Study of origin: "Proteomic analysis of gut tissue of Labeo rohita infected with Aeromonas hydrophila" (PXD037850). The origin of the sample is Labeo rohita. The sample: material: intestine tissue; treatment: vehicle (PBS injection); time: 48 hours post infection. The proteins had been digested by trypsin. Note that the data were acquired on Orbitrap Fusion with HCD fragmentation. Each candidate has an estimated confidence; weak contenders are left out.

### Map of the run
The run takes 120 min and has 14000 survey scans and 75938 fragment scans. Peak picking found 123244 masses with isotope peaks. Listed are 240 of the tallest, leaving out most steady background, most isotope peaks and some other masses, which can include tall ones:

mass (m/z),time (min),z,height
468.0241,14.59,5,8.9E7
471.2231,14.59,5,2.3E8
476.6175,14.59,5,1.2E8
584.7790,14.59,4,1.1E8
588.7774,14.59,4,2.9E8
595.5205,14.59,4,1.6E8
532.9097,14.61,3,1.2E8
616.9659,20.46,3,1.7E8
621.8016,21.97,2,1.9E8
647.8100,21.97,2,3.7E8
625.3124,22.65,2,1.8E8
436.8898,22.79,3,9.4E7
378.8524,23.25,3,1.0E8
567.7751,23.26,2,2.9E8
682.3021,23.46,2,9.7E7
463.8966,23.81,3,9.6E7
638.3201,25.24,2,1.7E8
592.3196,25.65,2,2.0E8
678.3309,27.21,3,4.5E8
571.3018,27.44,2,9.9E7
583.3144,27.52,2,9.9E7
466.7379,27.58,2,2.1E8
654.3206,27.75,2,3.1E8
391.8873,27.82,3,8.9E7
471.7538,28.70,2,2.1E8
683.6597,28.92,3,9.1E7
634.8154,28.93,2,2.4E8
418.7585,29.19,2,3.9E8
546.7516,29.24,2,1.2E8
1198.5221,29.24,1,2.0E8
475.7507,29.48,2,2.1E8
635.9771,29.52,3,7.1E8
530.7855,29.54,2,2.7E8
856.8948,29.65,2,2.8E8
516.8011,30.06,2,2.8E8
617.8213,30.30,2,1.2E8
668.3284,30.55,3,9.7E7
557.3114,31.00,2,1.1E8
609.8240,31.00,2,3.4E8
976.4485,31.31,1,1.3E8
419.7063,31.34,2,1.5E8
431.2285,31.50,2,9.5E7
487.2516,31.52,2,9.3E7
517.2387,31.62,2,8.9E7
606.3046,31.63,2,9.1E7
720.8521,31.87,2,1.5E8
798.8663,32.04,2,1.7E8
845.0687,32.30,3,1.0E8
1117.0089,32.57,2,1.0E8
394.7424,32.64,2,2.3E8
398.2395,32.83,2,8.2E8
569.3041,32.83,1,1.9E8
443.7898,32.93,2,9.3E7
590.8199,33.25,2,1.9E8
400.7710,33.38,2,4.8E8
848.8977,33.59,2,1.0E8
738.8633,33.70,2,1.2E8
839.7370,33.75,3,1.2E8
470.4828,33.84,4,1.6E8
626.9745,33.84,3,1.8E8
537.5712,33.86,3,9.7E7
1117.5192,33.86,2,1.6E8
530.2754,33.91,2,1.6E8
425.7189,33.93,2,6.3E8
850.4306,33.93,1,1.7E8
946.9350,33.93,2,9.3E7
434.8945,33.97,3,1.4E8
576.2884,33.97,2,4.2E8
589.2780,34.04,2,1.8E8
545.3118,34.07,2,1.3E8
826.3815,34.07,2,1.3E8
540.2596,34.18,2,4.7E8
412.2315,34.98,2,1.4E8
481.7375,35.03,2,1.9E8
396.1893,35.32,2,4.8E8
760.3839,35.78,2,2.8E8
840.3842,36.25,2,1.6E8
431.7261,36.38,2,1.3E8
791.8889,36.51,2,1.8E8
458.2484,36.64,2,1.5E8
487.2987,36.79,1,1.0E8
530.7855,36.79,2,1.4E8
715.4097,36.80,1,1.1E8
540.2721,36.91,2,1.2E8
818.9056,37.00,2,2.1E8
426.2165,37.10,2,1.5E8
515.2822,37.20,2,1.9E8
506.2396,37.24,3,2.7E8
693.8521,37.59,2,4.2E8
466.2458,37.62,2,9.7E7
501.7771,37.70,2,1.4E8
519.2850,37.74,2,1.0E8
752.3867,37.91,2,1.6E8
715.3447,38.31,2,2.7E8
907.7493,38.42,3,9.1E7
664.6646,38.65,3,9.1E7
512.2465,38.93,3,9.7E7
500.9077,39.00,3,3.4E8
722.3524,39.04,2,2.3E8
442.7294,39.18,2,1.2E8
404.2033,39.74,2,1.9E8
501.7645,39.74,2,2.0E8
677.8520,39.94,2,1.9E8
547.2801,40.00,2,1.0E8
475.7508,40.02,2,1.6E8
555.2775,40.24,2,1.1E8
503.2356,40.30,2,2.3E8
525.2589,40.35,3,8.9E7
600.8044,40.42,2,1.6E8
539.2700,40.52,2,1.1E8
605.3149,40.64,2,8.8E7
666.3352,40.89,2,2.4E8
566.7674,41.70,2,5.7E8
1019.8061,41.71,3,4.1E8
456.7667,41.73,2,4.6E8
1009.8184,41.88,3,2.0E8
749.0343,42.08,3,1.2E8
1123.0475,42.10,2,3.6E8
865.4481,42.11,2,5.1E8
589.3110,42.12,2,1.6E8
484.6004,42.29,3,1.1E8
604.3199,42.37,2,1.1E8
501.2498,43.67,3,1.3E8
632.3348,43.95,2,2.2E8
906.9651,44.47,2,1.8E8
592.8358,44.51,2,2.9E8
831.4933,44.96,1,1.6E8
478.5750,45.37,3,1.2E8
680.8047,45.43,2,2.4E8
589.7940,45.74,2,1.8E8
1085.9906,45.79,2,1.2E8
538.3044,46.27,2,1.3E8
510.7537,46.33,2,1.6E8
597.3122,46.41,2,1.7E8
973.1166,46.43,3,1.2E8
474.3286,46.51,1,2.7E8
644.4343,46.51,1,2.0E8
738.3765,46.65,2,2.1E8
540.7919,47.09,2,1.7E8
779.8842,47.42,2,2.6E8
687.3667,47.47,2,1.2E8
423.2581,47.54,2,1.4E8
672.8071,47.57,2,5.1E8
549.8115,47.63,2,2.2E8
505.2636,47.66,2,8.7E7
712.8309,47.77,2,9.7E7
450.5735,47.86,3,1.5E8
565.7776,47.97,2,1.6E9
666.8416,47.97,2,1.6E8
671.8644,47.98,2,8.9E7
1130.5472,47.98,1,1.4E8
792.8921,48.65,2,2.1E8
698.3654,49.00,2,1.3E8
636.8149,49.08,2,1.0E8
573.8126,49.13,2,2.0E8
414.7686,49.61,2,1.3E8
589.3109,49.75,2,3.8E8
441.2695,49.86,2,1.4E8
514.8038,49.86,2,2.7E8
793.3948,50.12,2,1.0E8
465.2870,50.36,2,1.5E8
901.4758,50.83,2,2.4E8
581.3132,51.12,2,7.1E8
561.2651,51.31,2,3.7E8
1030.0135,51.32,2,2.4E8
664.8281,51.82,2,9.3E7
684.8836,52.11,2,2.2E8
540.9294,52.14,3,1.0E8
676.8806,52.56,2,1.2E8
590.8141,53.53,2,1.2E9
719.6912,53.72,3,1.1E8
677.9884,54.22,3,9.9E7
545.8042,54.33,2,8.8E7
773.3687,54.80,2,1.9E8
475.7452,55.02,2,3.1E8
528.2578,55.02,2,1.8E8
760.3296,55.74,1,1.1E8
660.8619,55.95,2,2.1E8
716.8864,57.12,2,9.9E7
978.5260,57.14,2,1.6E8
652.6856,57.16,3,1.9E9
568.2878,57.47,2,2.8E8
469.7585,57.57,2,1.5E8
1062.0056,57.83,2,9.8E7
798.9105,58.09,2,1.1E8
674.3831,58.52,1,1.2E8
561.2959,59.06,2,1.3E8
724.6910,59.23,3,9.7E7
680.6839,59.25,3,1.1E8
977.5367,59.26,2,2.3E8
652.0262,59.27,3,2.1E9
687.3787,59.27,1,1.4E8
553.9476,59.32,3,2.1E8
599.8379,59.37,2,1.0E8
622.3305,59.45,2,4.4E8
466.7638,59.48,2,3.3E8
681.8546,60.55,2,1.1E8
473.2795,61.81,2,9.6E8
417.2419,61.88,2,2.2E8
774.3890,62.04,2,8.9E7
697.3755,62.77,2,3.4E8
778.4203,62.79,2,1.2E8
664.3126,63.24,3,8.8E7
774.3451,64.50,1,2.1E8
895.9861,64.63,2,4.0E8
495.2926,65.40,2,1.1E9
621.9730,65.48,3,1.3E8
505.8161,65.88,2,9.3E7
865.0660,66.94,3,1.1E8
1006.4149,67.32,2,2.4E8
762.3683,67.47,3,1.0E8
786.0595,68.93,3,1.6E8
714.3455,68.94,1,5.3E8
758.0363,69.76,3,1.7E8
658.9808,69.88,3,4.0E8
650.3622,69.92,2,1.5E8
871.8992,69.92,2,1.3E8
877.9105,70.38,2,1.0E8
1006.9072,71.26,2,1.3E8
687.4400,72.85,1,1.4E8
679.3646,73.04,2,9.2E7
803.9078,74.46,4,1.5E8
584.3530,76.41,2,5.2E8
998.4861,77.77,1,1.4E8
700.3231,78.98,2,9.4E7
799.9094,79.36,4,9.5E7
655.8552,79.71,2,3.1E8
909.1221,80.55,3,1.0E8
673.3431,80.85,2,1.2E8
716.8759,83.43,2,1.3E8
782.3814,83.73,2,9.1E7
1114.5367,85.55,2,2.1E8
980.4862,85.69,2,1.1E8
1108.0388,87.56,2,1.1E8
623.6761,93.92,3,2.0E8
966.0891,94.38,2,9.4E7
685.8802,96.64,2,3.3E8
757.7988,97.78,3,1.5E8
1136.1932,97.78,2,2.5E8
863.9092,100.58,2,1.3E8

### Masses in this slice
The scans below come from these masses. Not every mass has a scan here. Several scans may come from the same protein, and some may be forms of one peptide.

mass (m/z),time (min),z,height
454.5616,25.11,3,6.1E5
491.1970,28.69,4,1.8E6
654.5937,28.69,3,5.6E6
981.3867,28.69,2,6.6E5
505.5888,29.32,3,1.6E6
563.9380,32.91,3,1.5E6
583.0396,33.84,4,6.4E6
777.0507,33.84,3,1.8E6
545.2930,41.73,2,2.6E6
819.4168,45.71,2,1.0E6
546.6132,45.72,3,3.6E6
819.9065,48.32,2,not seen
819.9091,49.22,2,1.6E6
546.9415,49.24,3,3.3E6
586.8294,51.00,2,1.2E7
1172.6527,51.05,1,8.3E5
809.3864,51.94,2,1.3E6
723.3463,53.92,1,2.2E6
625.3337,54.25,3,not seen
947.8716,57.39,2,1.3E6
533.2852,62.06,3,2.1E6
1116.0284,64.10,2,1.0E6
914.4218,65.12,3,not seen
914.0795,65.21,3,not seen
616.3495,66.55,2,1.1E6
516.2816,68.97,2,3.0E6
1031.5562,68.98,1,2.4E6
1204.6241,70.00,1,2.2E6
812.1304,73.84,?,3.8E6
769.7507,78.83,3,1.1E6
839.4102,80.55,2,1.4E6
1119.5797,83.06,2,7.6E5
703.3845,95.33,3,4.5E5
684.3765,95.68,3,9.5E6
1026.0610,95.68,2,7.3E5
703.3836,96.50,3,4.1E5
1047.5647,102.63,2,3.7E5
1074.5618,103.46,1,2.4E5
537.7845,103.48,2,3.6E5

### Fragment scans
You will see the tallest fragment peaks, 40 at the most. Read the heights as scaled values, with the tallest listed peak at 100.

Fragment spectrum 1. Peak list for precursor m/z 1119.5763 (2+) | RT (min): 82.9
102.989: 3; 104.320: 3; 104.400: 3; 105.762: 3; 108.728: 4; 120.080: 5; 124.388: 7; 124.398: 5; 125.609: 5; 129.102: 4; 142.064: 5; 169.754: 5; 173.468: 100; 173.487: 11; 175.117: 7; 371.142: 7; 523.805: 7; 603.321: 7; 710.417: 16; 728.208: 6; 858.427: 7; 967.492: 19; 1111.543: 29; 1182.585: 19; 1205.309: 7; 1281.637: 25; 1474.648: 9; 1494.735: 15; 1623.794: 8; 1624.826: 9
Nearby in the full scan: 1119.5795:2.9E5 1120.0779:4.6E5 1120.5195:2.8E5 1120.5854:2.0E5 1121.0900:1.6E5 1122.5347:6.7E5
Peptide call: IDLSSVEGGVVAGSPC(cam)PPEVIR [90%]
Identified fragments:
1111.543,y10
1281.637,y12
1182.585,y11
967.492,y8
710.417,y6
1494.735,y15
1623.794,y16
858.427,b9
175.117,y1

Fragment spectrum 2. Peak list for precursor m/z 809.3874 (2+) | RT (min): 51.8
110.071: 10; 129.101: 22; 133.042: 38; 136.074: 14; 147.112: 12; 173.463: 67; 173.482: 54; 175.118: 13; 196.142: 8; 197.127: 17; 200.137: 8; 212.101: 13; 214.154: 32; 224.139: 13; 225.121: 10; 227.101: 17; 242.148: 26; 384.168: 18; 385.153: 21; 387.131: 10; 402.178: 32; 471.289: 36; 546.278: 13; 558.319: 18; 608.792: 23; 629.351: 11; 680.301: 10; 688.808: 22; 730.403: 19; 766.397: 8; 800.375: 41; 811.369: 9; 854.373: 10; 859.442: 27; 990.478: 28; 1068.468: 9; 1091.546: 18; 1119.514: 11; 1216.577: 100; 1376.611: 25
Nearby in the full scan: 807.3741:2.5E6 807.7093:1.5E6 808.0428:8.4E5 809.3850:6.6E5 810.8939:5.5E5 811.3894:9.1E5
Peptide call: QLC(cam)PEMETASPGGIK [99%]
Identified fragments:
1216.577,y12
800.375,precursor-18^2
133.042,imm(C(cam))
471.289,y5
402.178,b3
214.154,a2
990.478,y10
859.442,y9
242.148,b2
1376.611,y13
608.792,y12^2
129.101,y1-18
688.808,y13^2
385.153,b3-17
730.403,y8
558.319,y6
384.168,b3-18
227.101,PE internal
224.139,b2-18
212.101,PGG internal
147.112,y1
629.351,y7
387.131,C(cam)PE internal
225.121,b2-17

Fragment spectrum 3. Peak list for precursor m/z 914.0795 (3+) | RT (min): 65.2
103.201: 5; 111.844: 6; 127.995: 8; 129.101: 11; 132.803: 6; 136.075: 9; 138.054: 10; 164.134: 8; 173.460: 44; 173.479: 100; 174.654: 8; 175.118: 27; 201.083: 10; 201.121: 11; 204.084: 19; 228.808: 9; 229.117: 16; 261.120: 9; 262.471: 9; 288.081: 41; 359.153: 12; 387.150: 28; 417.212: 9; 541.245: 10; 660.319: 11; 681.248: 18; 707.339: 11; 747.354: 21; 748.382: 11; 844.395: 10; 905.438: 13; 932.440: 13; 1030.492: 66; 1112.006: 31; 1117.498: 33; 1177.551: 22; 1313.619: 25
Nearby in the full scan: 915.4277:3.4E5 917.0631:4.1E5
Peptide call: DGDVMYPVGYSDKPVPDTSVQEADR [90%]
Identified fragments:
1030.492,y19^2
288.081,b3
1117.498,y10
1112.006,y20^2
387.150,b4
175.118,y1
1313.619,y12
1177.551,y21^2
681.248,b6
905.438,y8
932.440,y17^2
359.153,a4
417.212,YPVG internal
261.120,YP internal
136.075,imm(Y)

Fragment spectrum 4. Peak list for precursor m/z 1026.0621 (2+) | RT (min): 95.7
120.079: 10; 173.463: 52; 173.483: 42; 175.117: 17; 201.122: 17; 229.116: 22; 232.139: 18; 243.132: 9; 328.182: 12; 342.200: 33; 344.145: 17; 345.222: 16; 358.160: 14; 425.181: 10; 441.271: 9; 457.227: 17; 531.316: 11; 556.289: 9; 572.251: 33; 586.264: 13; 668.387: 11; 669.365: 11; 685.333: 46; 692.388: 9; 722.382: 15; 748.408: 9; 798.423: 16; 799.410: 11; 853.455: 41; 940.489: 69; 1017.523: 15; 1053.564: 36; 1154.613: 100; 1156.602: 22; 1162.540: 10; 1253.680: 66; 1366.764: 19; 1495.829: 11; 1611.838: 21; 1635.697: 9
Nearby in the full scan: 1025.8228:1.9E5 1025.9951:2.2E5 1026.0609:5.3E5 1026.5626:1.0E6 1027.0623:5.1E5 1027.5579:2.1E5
Peptide call: IDIVDELVTLSGQHSVIGR [99%]
Identified fragments:
1154.613,y11
940.489,y9
1253.680,y12
685.333,b6
853.455,y8
1053.564,y10
342.200,b3
229.116,b2
1366.764,y13
232.139,y2
457.227,IVDE internal
201.122,a2
175.117,y1
344.145,VDE internal
798.423,b7
345.222,y3
1017.523,precursor-17^2
358.160,DEL internal
328.182,DIV internal
1495.829,y14
668.387,y6
531.316,y5
748.408,y14^2
441.271,b4
556.289,b5
243.132,EL internal

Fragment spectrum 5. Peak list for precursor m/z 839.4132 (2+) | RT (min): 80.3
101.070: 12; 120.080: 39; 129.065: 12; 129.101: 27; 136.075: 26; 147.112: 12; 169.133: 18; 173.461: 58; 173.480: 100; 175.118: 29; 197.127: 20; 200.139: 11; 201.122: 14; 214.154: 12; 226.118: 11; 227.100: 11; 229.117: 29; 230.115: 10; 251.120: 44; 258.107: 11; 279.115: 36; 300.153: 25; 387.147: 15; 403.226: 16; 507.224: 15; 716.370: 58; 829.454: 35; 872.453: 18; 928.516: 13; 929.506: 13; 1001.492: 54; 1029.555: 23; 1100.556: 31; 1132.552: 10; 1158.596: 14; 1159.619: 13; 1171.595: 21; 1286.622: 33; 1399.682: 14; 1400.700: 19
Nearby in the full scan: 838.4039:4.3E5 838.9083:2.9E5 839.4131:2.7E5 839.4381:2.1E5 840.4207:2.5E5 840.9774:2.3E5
Peptide call: MFLDAVENQVQEVR [90%]
Identified fragments:
1001.492,y8
251.120,a2
120.080,imm(F)
279.115,b2
1286.622,y11
1100.556,y9
175.118,y1
300.153,LDA internal
1171.595,y10
872.453,y7
403.226,y3
507.224,b4
101.070,imm(Q)
Probable second peptide in the scan: GAEEMETVIPVDVMR, 2+, precursor 838.40. Ions: b2 129.065, b3 258.107, b4 387.147, y6 716.370, y7 829.454, y8 928.516

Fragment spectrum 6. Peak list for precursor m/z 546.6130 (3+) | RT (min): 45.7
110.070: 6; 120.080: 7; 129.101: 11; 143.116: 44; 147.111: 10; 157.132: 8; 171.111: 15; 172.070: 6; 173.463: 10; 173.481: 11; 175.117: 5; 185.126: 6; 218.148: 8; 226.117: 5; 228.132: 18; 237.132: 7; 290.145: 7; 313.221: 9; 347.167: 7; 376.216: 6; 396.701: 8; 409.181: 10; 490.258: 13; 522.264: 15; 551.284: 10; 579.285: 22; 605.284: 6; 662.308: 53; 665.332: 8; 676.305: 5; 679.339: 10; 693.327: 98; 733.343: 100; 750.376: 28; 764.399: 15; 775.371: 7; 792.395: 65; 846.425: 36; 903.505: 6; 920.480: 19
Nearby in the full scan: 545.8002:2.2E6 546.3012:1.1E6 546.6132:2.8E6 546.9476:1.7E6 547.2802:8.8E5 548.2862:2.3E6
Peptide call: HVGDLGNVIAGDNGTAK [99%]
Identified fragments:
733.343,y8
693.327,b7
792.395,b8
662.308,y7
143.116,LG-28 internal
846.425,y9
579.285,b6
764.399,a8
522.264,b5
171.111,LG internal
490.258,y5
129.101,y1-18
409.181,b4
147.111,y1
396.701,b8^2
218.148,y2
157.132,IA-28 internal
665.332,a7
237.132,b2
290.145,b6^2
775.371,b8-17
347.167,b7^2
376.216,y4
110.070,imm(H)
172.070,GN internal
185.126,IA internal
605.284,y6
676.305,b7-17

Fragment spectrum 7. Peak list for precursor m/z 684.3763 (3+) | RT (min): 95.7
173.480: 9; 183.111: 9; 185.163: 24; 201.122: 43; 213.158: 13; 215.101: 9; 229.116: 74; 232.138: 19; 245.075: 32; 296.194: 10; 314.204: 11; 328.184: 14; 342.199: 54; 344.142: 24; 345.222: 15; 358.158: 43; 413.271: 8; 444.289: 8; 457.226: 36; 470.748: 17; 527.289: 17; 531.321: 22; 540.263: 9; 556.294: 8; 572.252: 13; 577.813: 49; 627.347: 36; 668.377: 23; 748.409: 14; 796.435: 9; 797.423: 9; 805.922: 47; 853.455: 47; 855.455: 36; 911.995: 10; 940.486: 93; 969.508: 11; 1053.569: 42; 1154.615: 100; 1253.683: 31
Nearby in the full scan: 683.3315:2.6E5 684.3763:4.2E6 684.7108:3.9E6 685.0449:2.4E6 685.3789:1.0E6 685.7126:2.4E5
The same neutral mass as scan 4, in a different charge state and at about the same time. Recurring here: that scan's y5, y6, y8, y9, y10, y11, y12 and y14^2.
Peptide call: IDIVDELVTLSGQHSVIGR [99%]
Identified fragments:
1154.615,y11
940.486,y9
229.116,b2
342.199,b3
577.813,y11^2
805.922,y15^2
853.455,y8
201.122,a2
358.158,DEL internal
1053.569,y10
627.347,y12^2
457.226,IVDE internal
855.455,y16^2
245.075,DE internal
1253.683,y12
344.142,VDE internal
185.163,IV-28 internal
668.377,y6
531.321,y5
232.138,y2
527.289,y10^2
470.748,y9^2
345.222,y3
748.409,y14^2
328.184,DIV internal
213.158,IV internal
969.508,y18^2
314.204,a3
911.995,y17^2
796.435,y7
215.101,VD internal
444.289,y4
556.294,b5

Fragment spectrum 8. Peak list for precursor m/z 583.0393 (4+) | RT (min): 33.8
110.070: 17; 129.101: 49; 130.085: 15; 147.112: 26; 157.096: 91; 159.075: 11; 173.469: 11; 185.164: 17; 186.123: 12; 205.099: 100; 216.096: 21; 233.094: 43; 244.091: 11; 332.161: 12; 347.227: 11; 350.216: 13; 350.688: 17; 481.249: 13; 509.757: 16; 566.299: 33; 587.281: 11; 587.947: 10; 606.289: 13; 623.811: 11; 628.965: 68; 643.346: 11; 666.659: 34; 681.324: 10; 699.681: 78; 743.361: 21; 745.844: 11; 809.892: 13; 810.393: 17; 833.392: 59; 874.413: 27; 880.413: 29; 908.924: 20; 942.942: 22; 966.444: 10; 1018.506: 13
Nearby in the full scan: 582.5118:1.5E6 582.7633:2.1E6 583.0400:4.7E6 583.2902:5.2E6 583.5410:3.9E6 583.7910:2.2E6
Peptide call: TMVIHEKEDDLGKGGNEESLK [99%]
Identified fragments:
205.099,a2
699.681,y19^3
628.965,y17^3
833.392,y8
129.101,y1-18
233.094,b2
666.659,y18^3
566.299,y11^2
874.413,y16^2
147.112,y1
942.942,y17^2
216.096,NE-28 internal
743.361,y20^3
110.070,imm(H)
810.393,y15^2 iso1
509.757,y10^2
130.085,y1-17
1018.506,y10
809.892,y15^2
350.216,VIH internal
481.249,y9^2
186.123,GK internal
332.161,b3
347.227,y3
745.844,y14^2
244.091,NE internal
623.811,y12^2
681.324,y13^2

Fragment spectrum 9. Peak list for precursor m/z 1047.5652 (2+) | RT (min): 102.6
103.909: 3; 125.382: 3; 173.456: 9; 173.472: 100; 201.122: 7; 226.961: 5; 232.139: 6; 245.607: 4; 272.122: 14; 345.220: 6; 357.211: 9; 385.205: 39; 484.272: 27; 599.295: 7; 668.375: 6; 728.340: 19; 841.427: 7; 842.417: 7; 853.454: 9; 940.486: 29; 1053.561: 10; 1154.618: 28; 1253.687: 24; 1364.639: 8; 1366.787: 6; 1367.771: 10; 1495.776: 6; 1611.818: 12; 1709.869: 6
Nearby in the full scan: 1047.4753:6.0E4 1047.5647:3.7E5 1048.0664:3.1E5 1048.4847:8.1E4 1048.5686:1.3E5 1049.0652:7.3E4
Compared with scan 4, this peptide measures about 43.01 Da heavier. Shared peaks include scan 4's y2, y3, y6, y8, y10, y12 and y13. Moved by the same mass: that scan's b2 to 272.122, b3 to 385.205, b4 to 484.272, b5 to 599.295, b6 to 728.340.
Peptide call: (carb)-IDIVDELVTLSGQHSVIGR [90%]
Identified fragments:
385.205,b3
940.486,b8
1154.618,b10
484.272,b4
1253.687,y12
728.340,b6
272.122,b2
1053.561,y10
853.454,y8
357.211,a3
841.427,b7
201.122,VT internal
599.295,b5
668.375,y6
1366.787,y13
345.220,y3
232.139,y2
1709.869,y16

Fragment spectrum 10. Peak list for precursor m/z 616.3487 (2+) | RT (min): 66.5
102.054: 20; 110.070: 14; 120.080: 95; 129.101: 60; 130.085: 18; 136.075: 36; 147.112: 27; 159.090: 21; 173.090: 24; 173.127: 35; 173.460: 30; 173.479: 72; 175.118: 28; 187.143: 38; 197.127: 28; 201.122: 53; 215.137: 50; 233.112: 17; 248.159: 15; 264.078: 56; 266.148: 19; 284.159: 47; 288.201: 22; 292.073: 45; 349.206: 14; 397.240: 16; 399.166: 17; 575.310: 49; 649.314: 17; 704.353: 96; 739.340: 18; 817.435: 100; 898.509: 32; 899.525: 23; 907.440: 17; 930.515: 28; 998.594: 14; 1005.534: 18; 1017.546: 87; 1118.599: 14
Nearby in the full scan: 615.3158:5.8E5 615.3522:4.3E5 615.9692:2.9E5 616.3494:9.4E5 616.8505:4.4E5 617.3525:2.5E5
Peptide call: LTSLLESAELR [99%]
Identified fragments:
817.435,y7
704.353,y6
1017.546,y9
201.122,SL internal
215.137,b2
575.310,y5
284.159,b3-18
187.143,a2
173.127,SL-28 internal
175.118,y1
930.515,y8
197.127,b2-18
288.201,y2
102.054,imm(E)
397.240,b4-18
1118.599,y10

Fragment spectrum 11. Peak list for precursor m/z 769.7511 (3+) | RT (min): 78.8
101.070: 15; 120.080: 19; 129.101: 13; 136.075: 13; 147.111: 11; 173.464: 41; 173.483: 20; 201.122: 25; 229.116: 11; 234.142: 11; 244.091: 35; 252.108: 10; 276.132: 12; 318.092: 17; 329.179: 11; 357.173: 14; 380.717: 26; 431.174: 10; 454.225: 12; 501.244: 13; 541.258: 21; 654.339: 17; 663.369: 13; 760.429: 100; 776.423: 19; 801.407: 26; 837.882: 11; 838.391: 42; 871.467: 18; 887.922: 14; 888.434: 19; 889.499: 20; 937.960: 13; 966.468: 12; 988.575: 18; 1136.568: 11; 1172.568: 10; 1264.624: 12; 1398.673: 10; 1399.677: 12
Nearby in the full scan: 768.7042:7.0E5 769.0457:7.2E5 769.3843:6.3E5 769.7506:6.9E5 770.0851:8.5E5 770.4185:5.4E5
Peptide call: LPDLHTVIVTDSQQPGAFQIK [90%]
Identified fragments:
760.429,y7
380.717,y7^2
889.499,b8
776.423,b7
120.080,imm(F)
871.467,y8-17
988.575,b9
101.070,imm(Q)
501.244,PGAFQ internal
129.101,y1-18
276.132,GAF internal
147.111,y1
Probable second peptide in the scan: GADLVSIHNPEEEIFLSGYSK, 3+, precursor 769.05. Ions: y2 234.142, b3 244.091, b4 357.173, y4 454.225, y5 541.258, y6 654.339, y7 801.407, y10 1172.568, y12 1398.673

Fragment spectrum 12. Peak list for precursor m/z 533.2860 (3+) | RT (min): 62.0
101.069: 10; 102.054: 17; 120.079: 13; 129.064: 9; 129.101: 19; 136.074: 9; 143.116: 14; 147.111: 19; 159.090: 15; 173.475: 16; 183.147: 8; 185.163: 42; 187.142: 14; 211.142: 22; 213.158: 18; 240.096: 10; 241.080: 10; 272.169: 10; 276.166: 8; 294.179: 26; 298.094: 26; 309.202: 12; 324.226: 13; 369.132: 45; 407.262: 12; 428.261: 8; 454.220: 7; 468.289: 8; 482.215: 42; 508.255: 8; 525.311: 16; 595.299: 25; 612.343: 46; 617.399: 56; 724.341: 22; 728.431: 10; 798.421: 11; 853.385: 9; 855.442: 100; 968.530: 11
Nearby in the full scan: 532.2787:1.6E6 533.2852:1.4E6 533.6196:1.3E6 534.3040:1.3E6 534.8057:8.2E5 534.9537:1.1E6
Peptide call: C(cam)HAIIEEQPLIFK [99%]
Identified fragments:
617.399,y5
369.132,b3
482.215,b4
298.094,b2
294.179,y2
595.299,b5
724.341,b6
129.101,y1-18
147.111,y1
102.054,imm(E)
324.226,PLI internal
120.079,imm(F)
407.262,y3
309.202,y5^2
728.431,y6-17
101.069,imm(Q)
853.385,b7
454.220,a4

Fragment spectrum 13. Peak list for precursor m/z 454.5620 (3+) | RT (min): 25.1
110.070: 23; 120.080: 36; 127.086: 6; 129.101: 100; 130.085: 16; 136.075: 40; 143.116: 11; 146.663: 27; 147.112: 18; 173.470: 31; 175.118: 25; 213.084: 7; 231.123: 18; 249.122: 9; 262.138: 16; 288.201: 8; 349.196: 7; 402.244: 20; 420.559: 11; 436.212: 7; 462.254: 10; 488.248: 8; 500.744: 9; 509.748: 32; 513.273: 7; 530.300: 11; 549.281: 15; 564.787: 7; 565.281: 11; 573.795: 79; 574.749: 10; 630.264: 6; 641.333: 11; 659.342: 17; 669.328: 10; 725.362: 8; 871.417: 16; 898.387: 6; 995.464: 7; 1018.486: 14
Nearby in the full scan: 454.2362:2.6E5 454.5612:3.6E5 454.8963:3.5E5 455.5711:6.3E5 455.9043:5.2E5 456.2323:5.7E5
Peptide call: TKHPSDFSSLDK [90%]
Identified fragments:
129.101,y1-18
120.080,imm(F)
110.070,imm(H)
147.112,y1
130.085,y1-17
262.138,y2
549.281,y5
462.254,y4
349.196,b3-18
995.464,y9

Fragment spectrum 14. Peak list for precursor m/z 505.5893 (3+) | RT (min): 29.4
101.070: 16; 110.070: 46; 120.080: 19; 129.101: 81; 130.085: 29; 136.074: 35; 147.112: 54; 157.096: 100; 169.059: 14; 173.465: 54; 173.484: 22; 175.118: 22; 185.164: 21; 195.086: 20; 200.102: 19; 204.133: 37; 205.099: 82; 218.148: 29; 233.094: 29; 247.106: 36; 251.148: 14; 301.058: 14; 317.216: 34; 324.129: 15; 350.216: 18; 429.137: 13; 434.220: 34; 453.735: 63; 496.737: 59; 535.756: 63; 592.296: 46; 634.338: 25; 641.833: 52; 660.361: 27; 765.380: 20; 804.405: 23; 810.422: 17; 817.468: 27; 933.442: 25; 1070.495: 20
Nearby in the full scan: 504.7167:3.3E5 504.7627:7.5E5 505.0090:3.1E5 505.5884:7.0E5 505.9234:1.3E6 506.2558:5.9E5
Compared with scan 8, this peptide measures about 814.38 Da lighter. The peaks in common include that scan's b2 and y1. Shifted by that mass, divided by the ion's charge: that scan's y17^2 to 535.756 (y9^2 here).
Peptide call: TMVIHEKEDDLGK [99%]
Identified fragments:
205.099,a2
129.101,y1-18
535.756,y9^2
147.112,y1
641.833,y11^2
110.070,imm(H)
592.296,y10^2
204.133,y2
317.216,y3
233.094,b2
130.085,y1-17
933.442,y8
804.405,y7
1070.495,y9
350.216,VIH internal

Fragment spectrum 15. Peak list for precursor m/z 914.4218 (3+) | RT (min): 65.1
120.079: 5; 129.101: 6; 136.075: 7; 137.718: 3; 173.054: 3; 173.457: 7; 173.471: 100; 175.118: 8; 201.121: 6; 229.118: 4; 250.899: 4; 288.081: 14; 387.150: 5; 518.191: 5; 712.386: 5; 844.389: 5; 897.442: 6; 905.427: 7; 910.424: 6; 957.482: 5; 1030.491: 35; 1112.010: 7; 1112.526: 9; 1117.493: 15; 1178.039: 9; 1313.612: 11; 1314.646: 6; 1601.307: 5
Peptide call: DGDVMYPVGYSDKPVPDTSVQEADR selected as M+1 [90%]
Identified fragments:
1030.491,y19^2
1117.493,y10
288.081,b3
1313.612,y12
175.118,y1
1112.010,y20^2
136.075,imm(Y)
905.427,y8
387.150,b4
518.191,b5
173.054,b2

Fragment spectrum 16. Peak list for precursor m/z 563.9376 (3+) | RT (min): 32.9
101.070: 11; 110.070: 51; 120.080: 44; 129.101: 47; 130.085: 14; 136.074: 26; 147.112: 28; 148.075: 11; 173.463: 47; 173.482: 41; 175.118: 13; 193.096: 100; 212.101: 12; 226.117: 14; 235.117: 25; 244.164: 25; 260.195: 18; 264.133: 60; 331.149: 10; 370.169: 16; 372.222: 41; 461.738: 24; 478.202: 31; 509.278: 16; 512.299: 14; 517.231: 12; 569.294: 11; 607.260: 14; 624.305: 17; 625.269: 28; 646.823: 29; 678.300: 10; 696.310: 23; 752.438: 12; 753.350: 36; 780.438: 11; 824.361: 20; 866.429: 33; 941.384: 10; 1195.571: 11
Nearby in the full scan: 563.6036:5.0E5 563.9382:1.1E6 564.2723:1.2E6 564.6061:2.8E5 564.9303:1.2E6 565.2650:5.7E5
Peptide call: HPNEFAQLEDHPQK [99%]
Identified fragments:
110.070,imm(H)
129.101,y1-18
120.080,imm(F)
372.222,y3
753.350,y6
866.429,y7
478.202,b4
147.112,y1
625.269,b5
235.117,b2
696.310,b6
824.361,b7
624.305,y5
509.278,y4
130.085,y1-17
226.117,PQ internal
607.260,b5-18
212.101,PN internal
101.070,imm(Q)
1195.571,y10-17
331.149,b3-18
678.300,b6-18

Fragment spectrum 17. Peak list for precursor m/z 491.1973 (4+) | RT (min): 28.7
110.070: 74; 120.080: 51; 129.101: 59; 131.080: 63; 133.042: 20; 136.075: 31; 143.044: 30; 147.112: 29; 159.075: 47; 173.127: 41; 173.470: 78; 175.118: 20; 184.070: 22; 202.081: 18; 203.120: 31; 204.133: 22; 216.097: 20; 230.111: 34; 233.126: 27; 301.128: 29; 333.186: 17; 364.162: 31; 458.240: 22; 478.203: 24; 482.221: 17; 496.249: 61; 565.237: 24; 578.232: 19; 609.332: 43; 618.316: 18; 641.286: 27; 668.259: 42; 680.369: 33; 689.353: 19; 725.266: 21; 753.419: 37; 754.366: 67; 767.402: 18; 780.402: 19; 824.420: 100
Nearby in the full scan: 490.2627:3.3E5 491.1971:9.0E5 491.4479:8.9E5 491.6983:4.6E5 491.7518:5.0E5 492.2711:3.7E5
Peptide call: NDPYHPDHFNC(cam)SNC(cam)GK [99%]
Identified fragments:
110.070,imm(H)
129.101,y1-18
120.080,imm(F)
668.259,y11^2
364.162,y3
136.075,imm(Y)
147.112,y1
478.203,y4
565.237,y5
204.133,y2
725.266,y6
133.042,imm(C(cam))
578.232,y14^3
202.081,a2

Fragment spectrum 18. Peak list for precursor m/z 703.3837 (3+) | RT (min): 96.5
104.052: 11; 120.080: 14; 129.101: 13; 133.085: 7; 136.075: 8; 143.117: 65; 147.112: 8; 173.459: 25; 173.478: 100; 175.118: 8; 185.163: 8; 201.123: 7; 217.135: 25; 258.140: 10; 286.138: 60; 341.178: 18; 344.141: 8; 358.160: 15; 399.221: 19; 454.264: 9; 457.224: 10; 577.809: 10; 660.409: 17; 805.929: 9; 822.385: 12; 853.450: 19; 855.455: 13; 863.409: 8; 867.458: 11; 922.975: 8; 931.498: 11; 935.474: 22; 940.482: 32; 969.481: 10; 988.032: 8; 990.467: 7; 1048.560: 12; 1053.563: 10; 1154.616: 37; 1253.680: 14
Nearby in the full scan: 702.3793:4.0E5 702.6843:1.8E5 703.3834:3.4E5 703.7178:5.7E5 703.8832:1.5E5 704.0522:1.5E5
Relative to scan 4, this peptide measures about 57.02 Da heavier. Recurring here: scan 4's y1, y8, y9, y10, y11 and y12. Shifted by that mass: scan 4's b2 to 286.138, b3 to 399.221, b7 to 855.455.
Peptide call: (cam)-IDIVDELVTLSGQHSVIGR [65%]; else ID(cam)IVDELVTLSGQHSVIGR [5%]
The fragments leave the site open.
Identified fragments (top candidate):
143.117,a1
286.138,b2
1154.616,y11
940.482,y9
399.221,b3
853.450,y8
358.160,DEL internal
1253.680,y12
855.455,b7
577.809,y11^2
457.224,IVDE internal
1053.563,y10
258.140,a2
805.929,y15^2
175.118,y1
344.141,VDE internal
201.123,VT internal

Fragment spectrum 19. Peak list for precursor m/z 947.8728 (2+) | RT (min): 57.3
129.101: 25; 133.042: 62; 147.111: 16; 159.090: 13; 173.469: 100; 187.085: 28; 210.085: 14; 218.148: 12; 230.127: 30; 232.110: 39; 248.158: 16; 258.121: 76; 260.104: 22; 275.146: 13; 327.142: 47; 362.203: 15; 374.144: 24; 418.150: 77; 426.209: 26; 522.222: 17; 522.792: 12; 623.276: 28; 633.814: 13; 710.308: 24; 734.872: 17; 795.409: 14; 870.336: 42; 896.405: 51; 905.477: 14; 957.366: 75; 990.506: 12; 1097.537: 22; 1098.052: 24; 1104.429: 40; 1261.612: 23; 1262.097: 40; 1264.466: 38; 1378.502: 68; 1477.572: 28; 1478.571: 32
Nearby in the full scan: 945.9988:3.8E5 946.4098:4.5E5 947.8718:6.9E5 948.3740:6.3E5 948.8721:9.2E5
Peptide call: AWC(cam)VNC(cam)FSC(cam)STC(cam)NTK [99%]
Identified fragments:
418.150,b3
258.121,b2
957.366,y8
1378.502,y11
133.042,imm(C(cam))
870.336,y7
1104.429,y9
232.110,C(cam)V-28 internal
1264.466,y10
1478.571,y12 iso1
230.127,a2
623.276,y5
1477.572,y12
129.101,y1-18
710.308,y6
374.144,C(cam)VN internal
260.104,C(cam)V internal
147.111,y1
248.158,y2
362.203,y3
159.090,imm(W)

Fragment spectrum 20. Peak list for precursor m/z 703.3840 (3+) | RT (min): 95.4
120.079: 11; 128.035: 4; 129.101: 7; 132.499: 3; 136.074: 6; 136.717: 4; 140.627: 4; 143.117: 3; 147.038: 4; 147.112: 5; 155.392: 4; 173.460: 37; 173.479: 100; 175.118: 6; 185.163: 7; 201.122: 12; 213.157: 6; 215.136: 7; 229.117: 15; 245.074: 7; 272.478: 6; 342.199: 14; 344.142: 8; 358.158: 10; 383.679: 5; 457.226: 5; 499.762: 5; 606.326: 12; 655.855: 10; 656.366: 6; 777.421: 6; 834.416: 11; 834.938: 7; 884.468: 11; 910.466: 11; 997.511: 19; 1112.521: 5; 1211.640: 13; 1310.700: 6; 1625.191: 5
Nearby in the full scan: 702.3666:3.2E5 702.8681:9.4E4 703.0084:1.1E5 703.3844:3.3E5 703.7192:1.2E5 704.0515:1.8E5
Peptide call: IDIVDELVTLSGQH(cam)SVIGR [35%]
Identified fragments:
997.511,y9
229.117,b2
342.199,b3
1211.640,y11
606.326,y11^2
201.122,a2
910.466,y8
655.855,y12^2
358.158,DEL internal
344.142,VDE internal
1310.700,y12
175.118,y1
457.226,IVDE internal

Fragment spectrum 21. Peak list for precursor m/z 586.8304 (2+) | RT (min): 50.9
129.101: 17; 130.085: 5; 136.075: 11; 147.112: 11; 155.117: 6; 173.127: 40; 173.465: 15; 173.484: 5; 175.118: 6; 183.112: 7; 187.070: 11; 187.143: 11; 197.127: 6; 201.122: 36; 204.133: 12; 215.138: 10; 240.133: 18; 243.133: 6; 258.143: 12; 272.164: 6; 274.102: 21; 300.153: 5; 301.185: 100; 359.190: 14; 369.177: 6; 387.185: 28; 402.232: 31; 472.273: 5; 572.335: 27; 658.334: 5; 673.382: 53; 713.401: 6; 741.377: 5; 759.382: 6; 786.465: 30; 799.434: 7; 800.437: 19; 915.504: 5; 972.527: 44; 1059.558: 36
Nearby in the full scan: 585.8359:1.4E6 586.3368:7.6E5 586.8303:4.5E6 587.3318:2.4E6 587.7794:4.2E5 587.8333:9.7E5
Peptide call: LSGEITGLTPGK [99%]
Identified fragments:
301.185,y3
673.382,y7
972.527,y10
173.127,a2
1059.558,y11
201.122,b2
402.232,y4
786.465,y8
387.185,b4
572.335,y6
274.102,SGE internal
240.133,b3-18
129.101,y1-18
359.190,a4
204.133,y2
258.143,b3
187.143,IT-28 internal
187.070,GE internal
147.112,y1
215.138,IT internal
183.112,b2-18
243.133,EI internal
369.177,b4-18
197.127,IT-18 internal
658.334,b7
915.504,y9
300.153,GEI internal
130.085,y1-17

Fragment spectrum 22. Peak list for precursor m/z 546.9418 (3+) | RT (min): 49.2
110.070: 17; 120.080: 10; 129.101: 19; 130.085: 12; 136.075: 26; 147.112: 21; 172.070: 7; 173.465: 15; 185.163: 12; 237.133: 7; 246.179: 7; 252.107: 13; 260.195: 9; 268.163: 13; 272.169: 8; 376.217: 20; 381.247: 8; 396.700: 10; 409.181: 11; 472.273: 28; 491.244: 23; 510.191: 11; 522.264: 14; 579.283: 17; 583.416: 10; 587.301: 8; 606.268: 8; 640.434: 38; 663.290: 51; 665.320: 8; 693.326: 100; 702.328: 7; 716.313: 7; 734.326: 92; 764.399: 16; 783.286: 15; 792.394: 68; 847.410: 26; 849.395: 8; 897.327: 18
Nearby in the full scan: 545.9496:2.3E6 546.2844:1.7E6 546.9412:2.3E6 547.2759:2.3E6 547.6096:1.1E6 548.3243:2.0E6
Against scan 6, the neutral mass is about 0.99 Da heavier. The peaks in common include scan 6's b4, b5, b6, b7, b8, b8^2, y1 and y4. Shifted by that mass: scan 6's y5 to 491.244, y6 to 606.268, y7 to 663.290, y8 to 734.326, y9 to 847.410.
Peptide call: HVGDLGNVIAGDN(deam)GTAK [99%]
Identified fragments:
693.326,b7
734.326,y8
792.394,b8
663.290,y7
847.410,y9
491.244,y5
147.112,y1
376.217,y4
129.101,y1-18
579.283,b6
110.070,imm(H)
764.399,a8
522.264,b5
130.085,y1-17
409.181,b4
396.700,b8^2
606.268,y6
702.328,b15-18^2
716.313,y8-18
237.133,b2
172.070,GN internal

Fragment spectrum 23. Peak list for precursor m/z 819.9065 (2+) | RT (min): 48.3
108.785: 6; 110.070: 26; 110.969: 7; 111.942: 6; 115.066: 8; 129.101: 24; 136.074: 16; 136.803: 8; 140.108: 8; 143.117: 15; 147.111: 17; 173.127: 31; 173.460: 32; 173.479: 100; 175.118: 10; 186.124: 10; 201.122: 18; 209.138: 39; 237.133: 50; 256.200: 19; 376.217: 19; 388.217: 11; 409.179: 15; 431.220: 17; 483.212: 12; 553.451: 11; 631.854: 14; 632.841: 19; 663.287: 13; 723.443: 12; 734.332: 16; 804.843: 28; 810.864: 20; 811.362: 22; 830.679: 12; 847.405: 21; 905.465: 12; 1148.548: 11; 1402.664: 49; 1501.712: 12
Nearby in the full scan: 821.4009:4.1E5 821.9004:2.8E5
The same neutral mass as scan 22, in a different charge state. Shared peaks include that scan's b2, b4, y1, y4, y7, y8 and y9.
Peptide call: HVGDLGNVIAGDN(deam)GTAK [98%]
Identified fragments:
237.133,b2
1402.664,y15
209.138,a2
110.070,imm(H)
129.101,y1-18
847.405,y9
376.217,y4
201.122,y2-17
147.111,y1
734.332,y8
409.179,b4
663.287,y7
1501.712,y16
905.465,b9
1148.548,b12

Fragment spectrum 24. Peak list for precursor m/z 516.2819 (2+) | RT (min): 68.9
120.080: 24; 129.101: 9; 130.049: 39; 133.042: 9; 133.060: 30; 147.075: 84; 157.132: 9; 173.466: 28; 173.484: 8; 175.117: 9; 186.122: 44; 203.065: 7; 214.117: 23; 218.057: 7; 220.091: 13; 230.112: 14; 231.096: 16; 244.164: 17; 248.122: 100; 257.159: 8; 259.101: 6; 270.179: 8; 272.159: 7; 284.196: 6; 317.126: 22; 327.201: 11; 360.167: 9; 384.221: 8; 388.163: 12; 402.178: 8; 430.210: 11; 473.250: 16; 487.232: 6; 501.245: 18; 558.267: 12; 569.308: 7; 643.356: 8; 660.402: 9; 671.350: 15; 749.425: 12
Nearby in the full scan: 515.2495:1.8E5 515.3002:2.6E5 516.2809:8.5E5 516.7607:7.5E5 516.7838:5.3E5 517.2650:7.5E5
Peptide call: LAC(cam)GVIGITQ [99%]
Identified fragments:
248.122,y2
147.075,y1
130.049,y1-17
317.126,C(cam)GV internal
501.245,b5
473.250,a5
231.096,y2-17
671.350,b7
230.112,y2-18
388.163,AC(cam)GV internal
327.201,GVIG internal
430.210,C(cam)GVI internal
157.132,a2
133.042,imm(C(cam))
402.178,b4
270.179,GVI internal
643.356,a7
218.057,C(cam)G internal
272.159,GIT internal
284.196,IGI internal

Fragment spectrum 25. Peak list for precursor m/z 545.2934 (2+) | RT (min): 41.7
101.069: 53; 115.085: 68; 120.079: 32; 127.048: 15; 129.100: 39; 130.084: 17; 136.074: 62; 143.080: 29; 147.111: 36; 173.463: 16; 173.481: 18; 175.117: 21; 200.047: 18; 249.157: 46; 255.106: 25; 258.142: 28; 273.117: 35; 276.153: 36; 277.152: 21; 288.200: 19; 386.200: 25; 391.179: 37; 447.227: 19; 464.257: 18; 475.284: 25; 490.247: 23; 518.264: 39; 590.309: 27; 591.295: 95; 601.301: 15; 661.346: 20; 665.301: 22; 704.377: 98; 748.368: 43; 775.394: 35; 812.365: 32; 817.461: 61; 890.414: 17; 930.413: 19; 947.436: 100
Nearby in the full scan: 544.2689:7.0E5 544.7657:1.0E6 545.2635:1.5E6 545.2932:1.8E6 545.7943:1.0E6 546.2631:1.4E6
Peptide call: GSQLITVDEK [99%]
Identified fragments:
704.377,y6
591.295,y5
817.461,y7
101.069,imm(Q)
129.100,y1-18
391.179,y3
147.111,y1
276.153,y2
273.117,b3
258.142,y2-18
386.200,b4
255.106,b3-18
490.247,y4
464.257,y8-18^2
130.084,y1-17
127.048,b2-18

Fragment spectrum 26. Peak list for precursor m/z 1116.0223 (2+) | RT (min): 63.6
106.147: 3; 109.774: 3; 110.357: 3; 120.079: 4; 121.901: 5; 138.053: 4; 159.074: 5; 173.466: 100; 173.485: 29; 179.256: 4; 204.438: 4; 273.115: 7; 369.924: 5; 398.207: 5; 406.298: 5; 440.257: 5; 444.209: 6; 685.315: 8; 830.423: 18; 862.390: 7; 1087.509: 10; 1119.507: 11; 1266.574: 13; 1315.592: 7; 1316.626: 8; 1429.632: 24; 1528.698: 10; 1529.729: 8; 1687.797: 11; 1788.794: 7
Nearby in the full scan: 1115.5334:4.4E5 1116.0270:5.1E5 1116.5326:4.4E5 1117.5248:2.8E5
Peptide call: GTGEVTGTVYFEQESDTSPVK [90%]
Identified fragments:
1429.632,y12
1266.574,y11
1119.507,y10
1087.509,y20^2
1528.698,y13
685.315,b8-18
444.209,b5
159.074,b2
120.079,imm(F)

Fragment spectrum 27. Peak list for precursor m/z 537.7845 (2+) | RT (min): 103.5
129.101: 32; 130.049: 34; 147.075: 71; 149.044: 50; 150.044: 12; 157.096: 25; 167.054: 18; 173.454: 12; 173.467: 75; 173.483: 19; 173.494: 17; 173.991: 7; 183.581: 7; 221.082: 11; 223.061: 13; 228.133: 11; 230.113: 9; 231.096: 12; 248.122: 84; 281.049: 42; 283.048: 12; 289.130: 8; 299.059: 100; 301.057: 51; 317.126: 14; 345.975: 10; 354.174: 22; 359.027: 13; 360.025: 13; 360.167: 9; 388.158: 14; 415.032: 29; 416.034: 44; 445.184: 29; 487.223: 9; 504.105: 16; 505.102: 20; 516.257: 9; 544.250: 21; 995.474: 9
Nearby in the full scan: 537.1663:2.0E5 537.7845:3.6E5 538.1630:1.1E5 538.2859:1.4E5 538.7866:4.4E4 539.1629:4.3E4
Compared with scan 24, this peptide measures about 43.01 Da heavier. Shared peaks include that scan's y1 and y2. Shifted by that mass: that scan's b4 to 445.184, b5 to 544.250.
Peptide call: (carb)-LAC(cam)GVIGITQ [90%]
Identified fragments:
248.122,y2
147.075,y1
130.049,y1-17
129.101,a1
445.184,b4
157.096,b1
544.250,b5
388.158,b3
317.126,C(cam)GV internal
231.096,y2-17
228.133,b2
230.113,y2-18
360.167,a3
516.257,a5

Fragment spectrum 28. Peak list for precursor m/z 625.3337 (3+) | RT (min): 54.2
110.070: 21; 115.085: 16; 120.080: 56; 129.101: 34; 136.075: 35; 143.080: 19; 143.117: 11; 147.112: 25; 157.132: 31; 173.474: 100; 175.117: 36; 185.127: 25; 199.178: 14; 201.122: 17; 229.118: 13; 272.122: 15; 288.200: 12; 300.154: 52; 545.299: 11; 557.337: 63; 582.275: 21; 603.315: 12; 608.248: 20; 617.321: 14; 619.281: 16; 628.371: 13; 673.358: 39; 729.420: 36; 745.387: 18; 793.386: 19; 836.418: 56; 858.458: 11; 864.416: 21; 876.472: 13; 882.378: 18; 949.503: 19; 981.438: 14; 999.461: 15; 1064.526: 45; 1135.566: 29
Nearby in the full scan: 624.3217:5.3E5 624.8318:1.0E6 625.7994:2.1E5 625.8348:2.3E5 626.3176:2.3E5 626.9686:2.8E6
Peptide call: unidentified

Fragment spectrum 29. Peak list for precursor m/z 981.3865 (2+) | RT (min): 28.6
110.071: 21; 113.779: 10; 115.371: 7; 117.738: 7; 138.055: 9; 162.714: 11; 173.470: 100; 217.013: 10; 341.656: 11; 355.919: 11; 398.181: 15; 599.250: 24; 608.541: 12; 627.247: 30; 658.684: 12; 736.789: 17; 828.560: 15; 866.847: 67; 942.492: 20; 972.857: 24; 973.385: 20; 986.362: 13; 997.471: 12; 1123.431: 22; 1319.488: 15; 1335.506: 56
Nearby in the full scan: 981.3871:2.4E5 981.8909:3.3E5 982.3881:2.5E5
Peptide call: NDPYHPDHFNC(cam)SNC(cam)GK [90%]
Identified fragments:
866.847,y14^2
1335.506,y11
627.247,b5
599.250,a5
972.857,precursor-17^2
1123.431,y9
110.071,imm(H)
736.789,y12^2
398.181,PYH internal

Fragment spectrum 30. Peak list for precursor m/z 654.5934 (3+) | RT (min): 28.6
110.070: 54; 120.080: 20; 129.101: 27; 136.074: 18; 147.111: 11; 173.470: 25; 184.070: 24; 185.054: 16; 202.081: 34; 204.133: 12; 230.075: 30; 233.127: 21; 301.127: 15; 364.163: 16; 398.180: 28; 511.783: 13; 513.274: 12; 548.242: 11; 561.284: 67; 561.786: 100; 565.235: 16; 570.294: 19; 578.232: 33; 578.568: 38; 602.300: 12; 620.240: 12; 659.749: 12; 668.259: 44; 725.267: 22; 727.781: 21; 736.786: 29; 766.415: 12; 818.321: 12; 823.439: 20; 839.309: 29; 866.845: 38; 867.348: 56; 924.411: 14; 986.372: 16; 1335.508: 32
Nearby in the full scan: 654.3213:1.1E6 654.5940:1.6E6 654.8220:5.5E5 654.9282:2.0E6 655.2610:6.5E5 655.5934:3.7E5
The same neutral mass as scan 29, at another charge and at about the same time. The peaks in common include scan 29's y11, y12^2 and y14^2.
Peptide call: NDPYHPDHFNC(cam)SNC(cam)GK [99%]
Identified fragments:
867.348,y14^2 iso1
110.070,imm(H)
668.259,y11^2
578.568,y14^3 iso1
866.845,y14^2
202.081,a2
578.232,y14^3
1335.508,y11
230.075,b2
839.309,y7
736.786,y12^2
398.180,PYH internal
129.101,y1-18
725.267,y6
727.781,y12-18^2
120.080,imm(F)
136.074,imm(Y)
364.163,y3
986.372,y8
565.235,y5
301.127,YH internal
204.133,y2
659.749,y11-17^2
818.321,y13^2
147.111,y1

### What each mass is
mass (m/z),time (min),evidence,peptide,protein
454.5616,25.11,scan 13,TKHPSDFSSLDK,BED-type domain-containing protein (A0ABQ8MJ52)
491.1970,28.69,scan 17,NDPYHPDHFNC(cam)SNC(cam)GK,LIM domain-containing protein (A0ABQ8M878)
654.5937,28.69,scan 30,NDPYHPDHFNC(cam)SNC(cam)GK,LIM domain-containing protein (A0ABQ8M878)
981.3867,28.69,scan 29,NDPYHPDHFNC(cam)SNC(cam)GK,LIM domain-containing protein (A0ABQ8M878)
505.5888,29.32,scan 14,TMVIHEKEDDLGK,Superoxide dismutase [Cu-Zn] (A0A498LF02)
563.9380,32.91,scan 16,HPNEFAQLEDHPQK,BED-type domain-containing protein (A0ABQ8MJ52)
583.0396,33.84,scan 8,TMVIHEKEDDLGKGGNEESLK,Superoxide dismutase [Cu-Zn] (A0A498LF02)
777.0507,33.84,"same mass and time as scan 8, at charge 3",TMVIHEKEDDLGKGGNEESLK,Superoxide dismutase [Cu-Zn] (A0A498LF02)
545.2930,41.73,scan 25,GSQLITVDEK,"NADH dehydrogenase [ubiquinone] iron-sulfur protein 4, mitochondrial (A0A498MPP0)"
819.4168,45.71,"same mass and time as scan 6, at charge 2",HVGDLGNVIAGDNGTAK,Superoxide dismutase [Cu-Zn] (A0A498LF02)
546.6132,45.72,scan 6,HVGDLGNVIAGDNGTAK,Superoxide dismutase [Cu-Zn] (A0A498LF02)
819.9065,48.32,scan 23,HVGDLGNVIAGDN(deam)GTAK,Superoxide dismutase [Cu-Zn] (A0A498LF02)
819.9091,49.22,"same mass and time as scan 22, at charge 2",HVGDLGNVIAGDN(deam)GTAK,Superoxide dismutase [Cu-Zn] (A0A498LF02)
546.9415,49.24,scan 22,HVGDLGNVIAGDN(deam)GTAK,Superoxide dismutase [Cu-Zn] (A0A498LF02)
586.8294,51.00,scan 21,LSGEITGLTPGK,Superoxide dismutase [Cu-Zn] (A0A498LF02)
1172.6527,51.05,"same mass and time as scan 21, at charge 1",LSGEITGLTPGK,Superoxide dismutase [Cu-Zn] (A0A498LF02)
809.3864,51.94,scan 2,QLC(cam)PEMETASPGGIK,"Medium-chain acyl-CoA ligase ACSF2, mitochondrial (A0ABQ8M772)"
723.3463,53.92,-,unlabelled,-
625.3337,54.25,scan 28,unlabelled,-
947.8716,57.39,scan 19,AWC(cam)VNC(cam)FSC(cam)STC(cam)NTK,LIM domain-containing protein (A0ABQ8M878)
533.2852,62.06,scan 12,C(cam)HAIIEEQPLIFK,LIM domain-containing protein (A0ABQ8M878)
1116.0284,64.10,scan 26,GTGEVTGTVYFEQESDTSPVK,Superoxide dismutase [Cu-Zn] (A0A498LF02)
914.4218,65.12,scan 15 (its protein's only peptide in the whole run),DGDVMYPVGYSDKPVPDTSVQEADR selected as M+1,ER membrane protein complex subunit 4 (A0A498N7X3) (rests on one peptide)
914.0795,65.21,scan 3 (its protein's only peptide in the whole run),DGDVMYPVGYSDKPVPDTSVQEADR,ER membrane protein complex subunit 4 (A0A498N7X3) (rests on one peptide)
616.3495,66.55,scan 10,LTSLLESAELR,beta-N-acetylhexosaminidase (A0ABQ8M860)
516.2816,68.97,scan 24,LAC(cam)GVIGITQ,Superoxide dismutase [Cu-Zn] (A0A498LF02)
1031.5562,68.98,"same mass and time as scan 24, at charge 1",LAC(cam)GVIGITQ,Superoxide dismutase [Cu-Zn] (A0A498LF02)
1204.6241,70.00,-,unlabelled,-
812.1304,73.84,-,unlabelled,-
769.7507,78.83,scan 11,LPDLHTVIVTDSQQPGAFQIK,"Medium-chain acyl-CoA ligase ACSF2, mitochondrial (A0ABQ8M772)"
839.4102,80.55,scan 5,MFLDAVENQVQEVR,beta-N-acetylhexosaminidase (A0ABQ8M860)
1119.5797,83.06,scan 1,IDLSSVEGGVVAGSPC(cam)PPEVIR,"Medium-chain acyl-CoA ligase ACSF2, mitochondrial (A0ABQ8M772)"
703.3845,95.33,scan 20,IDIVDELVTLSGQH(cam)SVIGR (only a guess),"Superoxide dismutase [Cu-Zn] (A0A498LF02), if the peptide is right"
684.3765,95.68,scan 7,IDIVDELVTLSGQHSVIGR,Superoxide dismutase [Cu-Zn] (A0A498LF02)
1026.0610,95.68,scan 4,IDIVDELVTLSGQHSVIGR,Superoxide dismutase [Cu-Zn] (A0A498LF02)
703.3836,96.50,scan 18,(cam)-IDIVDELVTLSGQHSVIGR (uncertain),"Superoxide dismutase [Cu-Zn] (A0A498LF02), if the peptide is right"
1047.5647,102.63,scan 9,(carb)-IDIVDELVTLSGQHSVIGR,Superoxide dismutase [Cu-Zn] (A0A498LF02)
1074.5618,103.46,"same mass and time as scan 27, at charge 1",(carb)-LAC(cam)GVIGITQ,Superoxide dismutase [Cu-Zn] (A0A498LF02)
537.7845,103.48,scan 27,(carb)-LAC(cam)GVIGITQ,Superoxide dismutase [Cu-Zn] (A0A498LF02)

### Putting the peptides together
- Scans 1, 2 and 11: 3 peptides of Medium-chain acyl-CoA ligase ACSF2, mitochondrial (H4Q32_016500, A0ABQ8M772). These scans cover residues 186-200, 204-224 and 363-384 of its 402 residues.
- Scans 4, 6, 7, 8, 9, 14, 21, 22, 23, 24, 26 and 27: 7 peptides of Superoxide dismutase [Cu-Zn] (ROHU_012139, A0A498LF02). These scans cover residues 11-43, 81-137 and 145-154 of its 154 residues. Scans 18 and 20 may belong here too.
- Scans 5 and 10: 2 peptides of beta-N-acetylhexosaminidase (H4Q32_016495, A0ABQ8M860). These scans cover residues 464-474 and 480-493 of its 542 residues.
- Scans 12, 17, 19, 29 and 30: 3 peptides of LIM domain-containing protein (H4Q32_023293, A0ABQ8M878). These scans cover residues 138-166 and 261-275 of its 362 residues.
- Scans 13 and 16: 2 peptides of BED-type domain-containing protein (H4Q32_001622, A0ABQ8MJ52). These scans cover residues 73-84 and 213-226 of its 400 residues.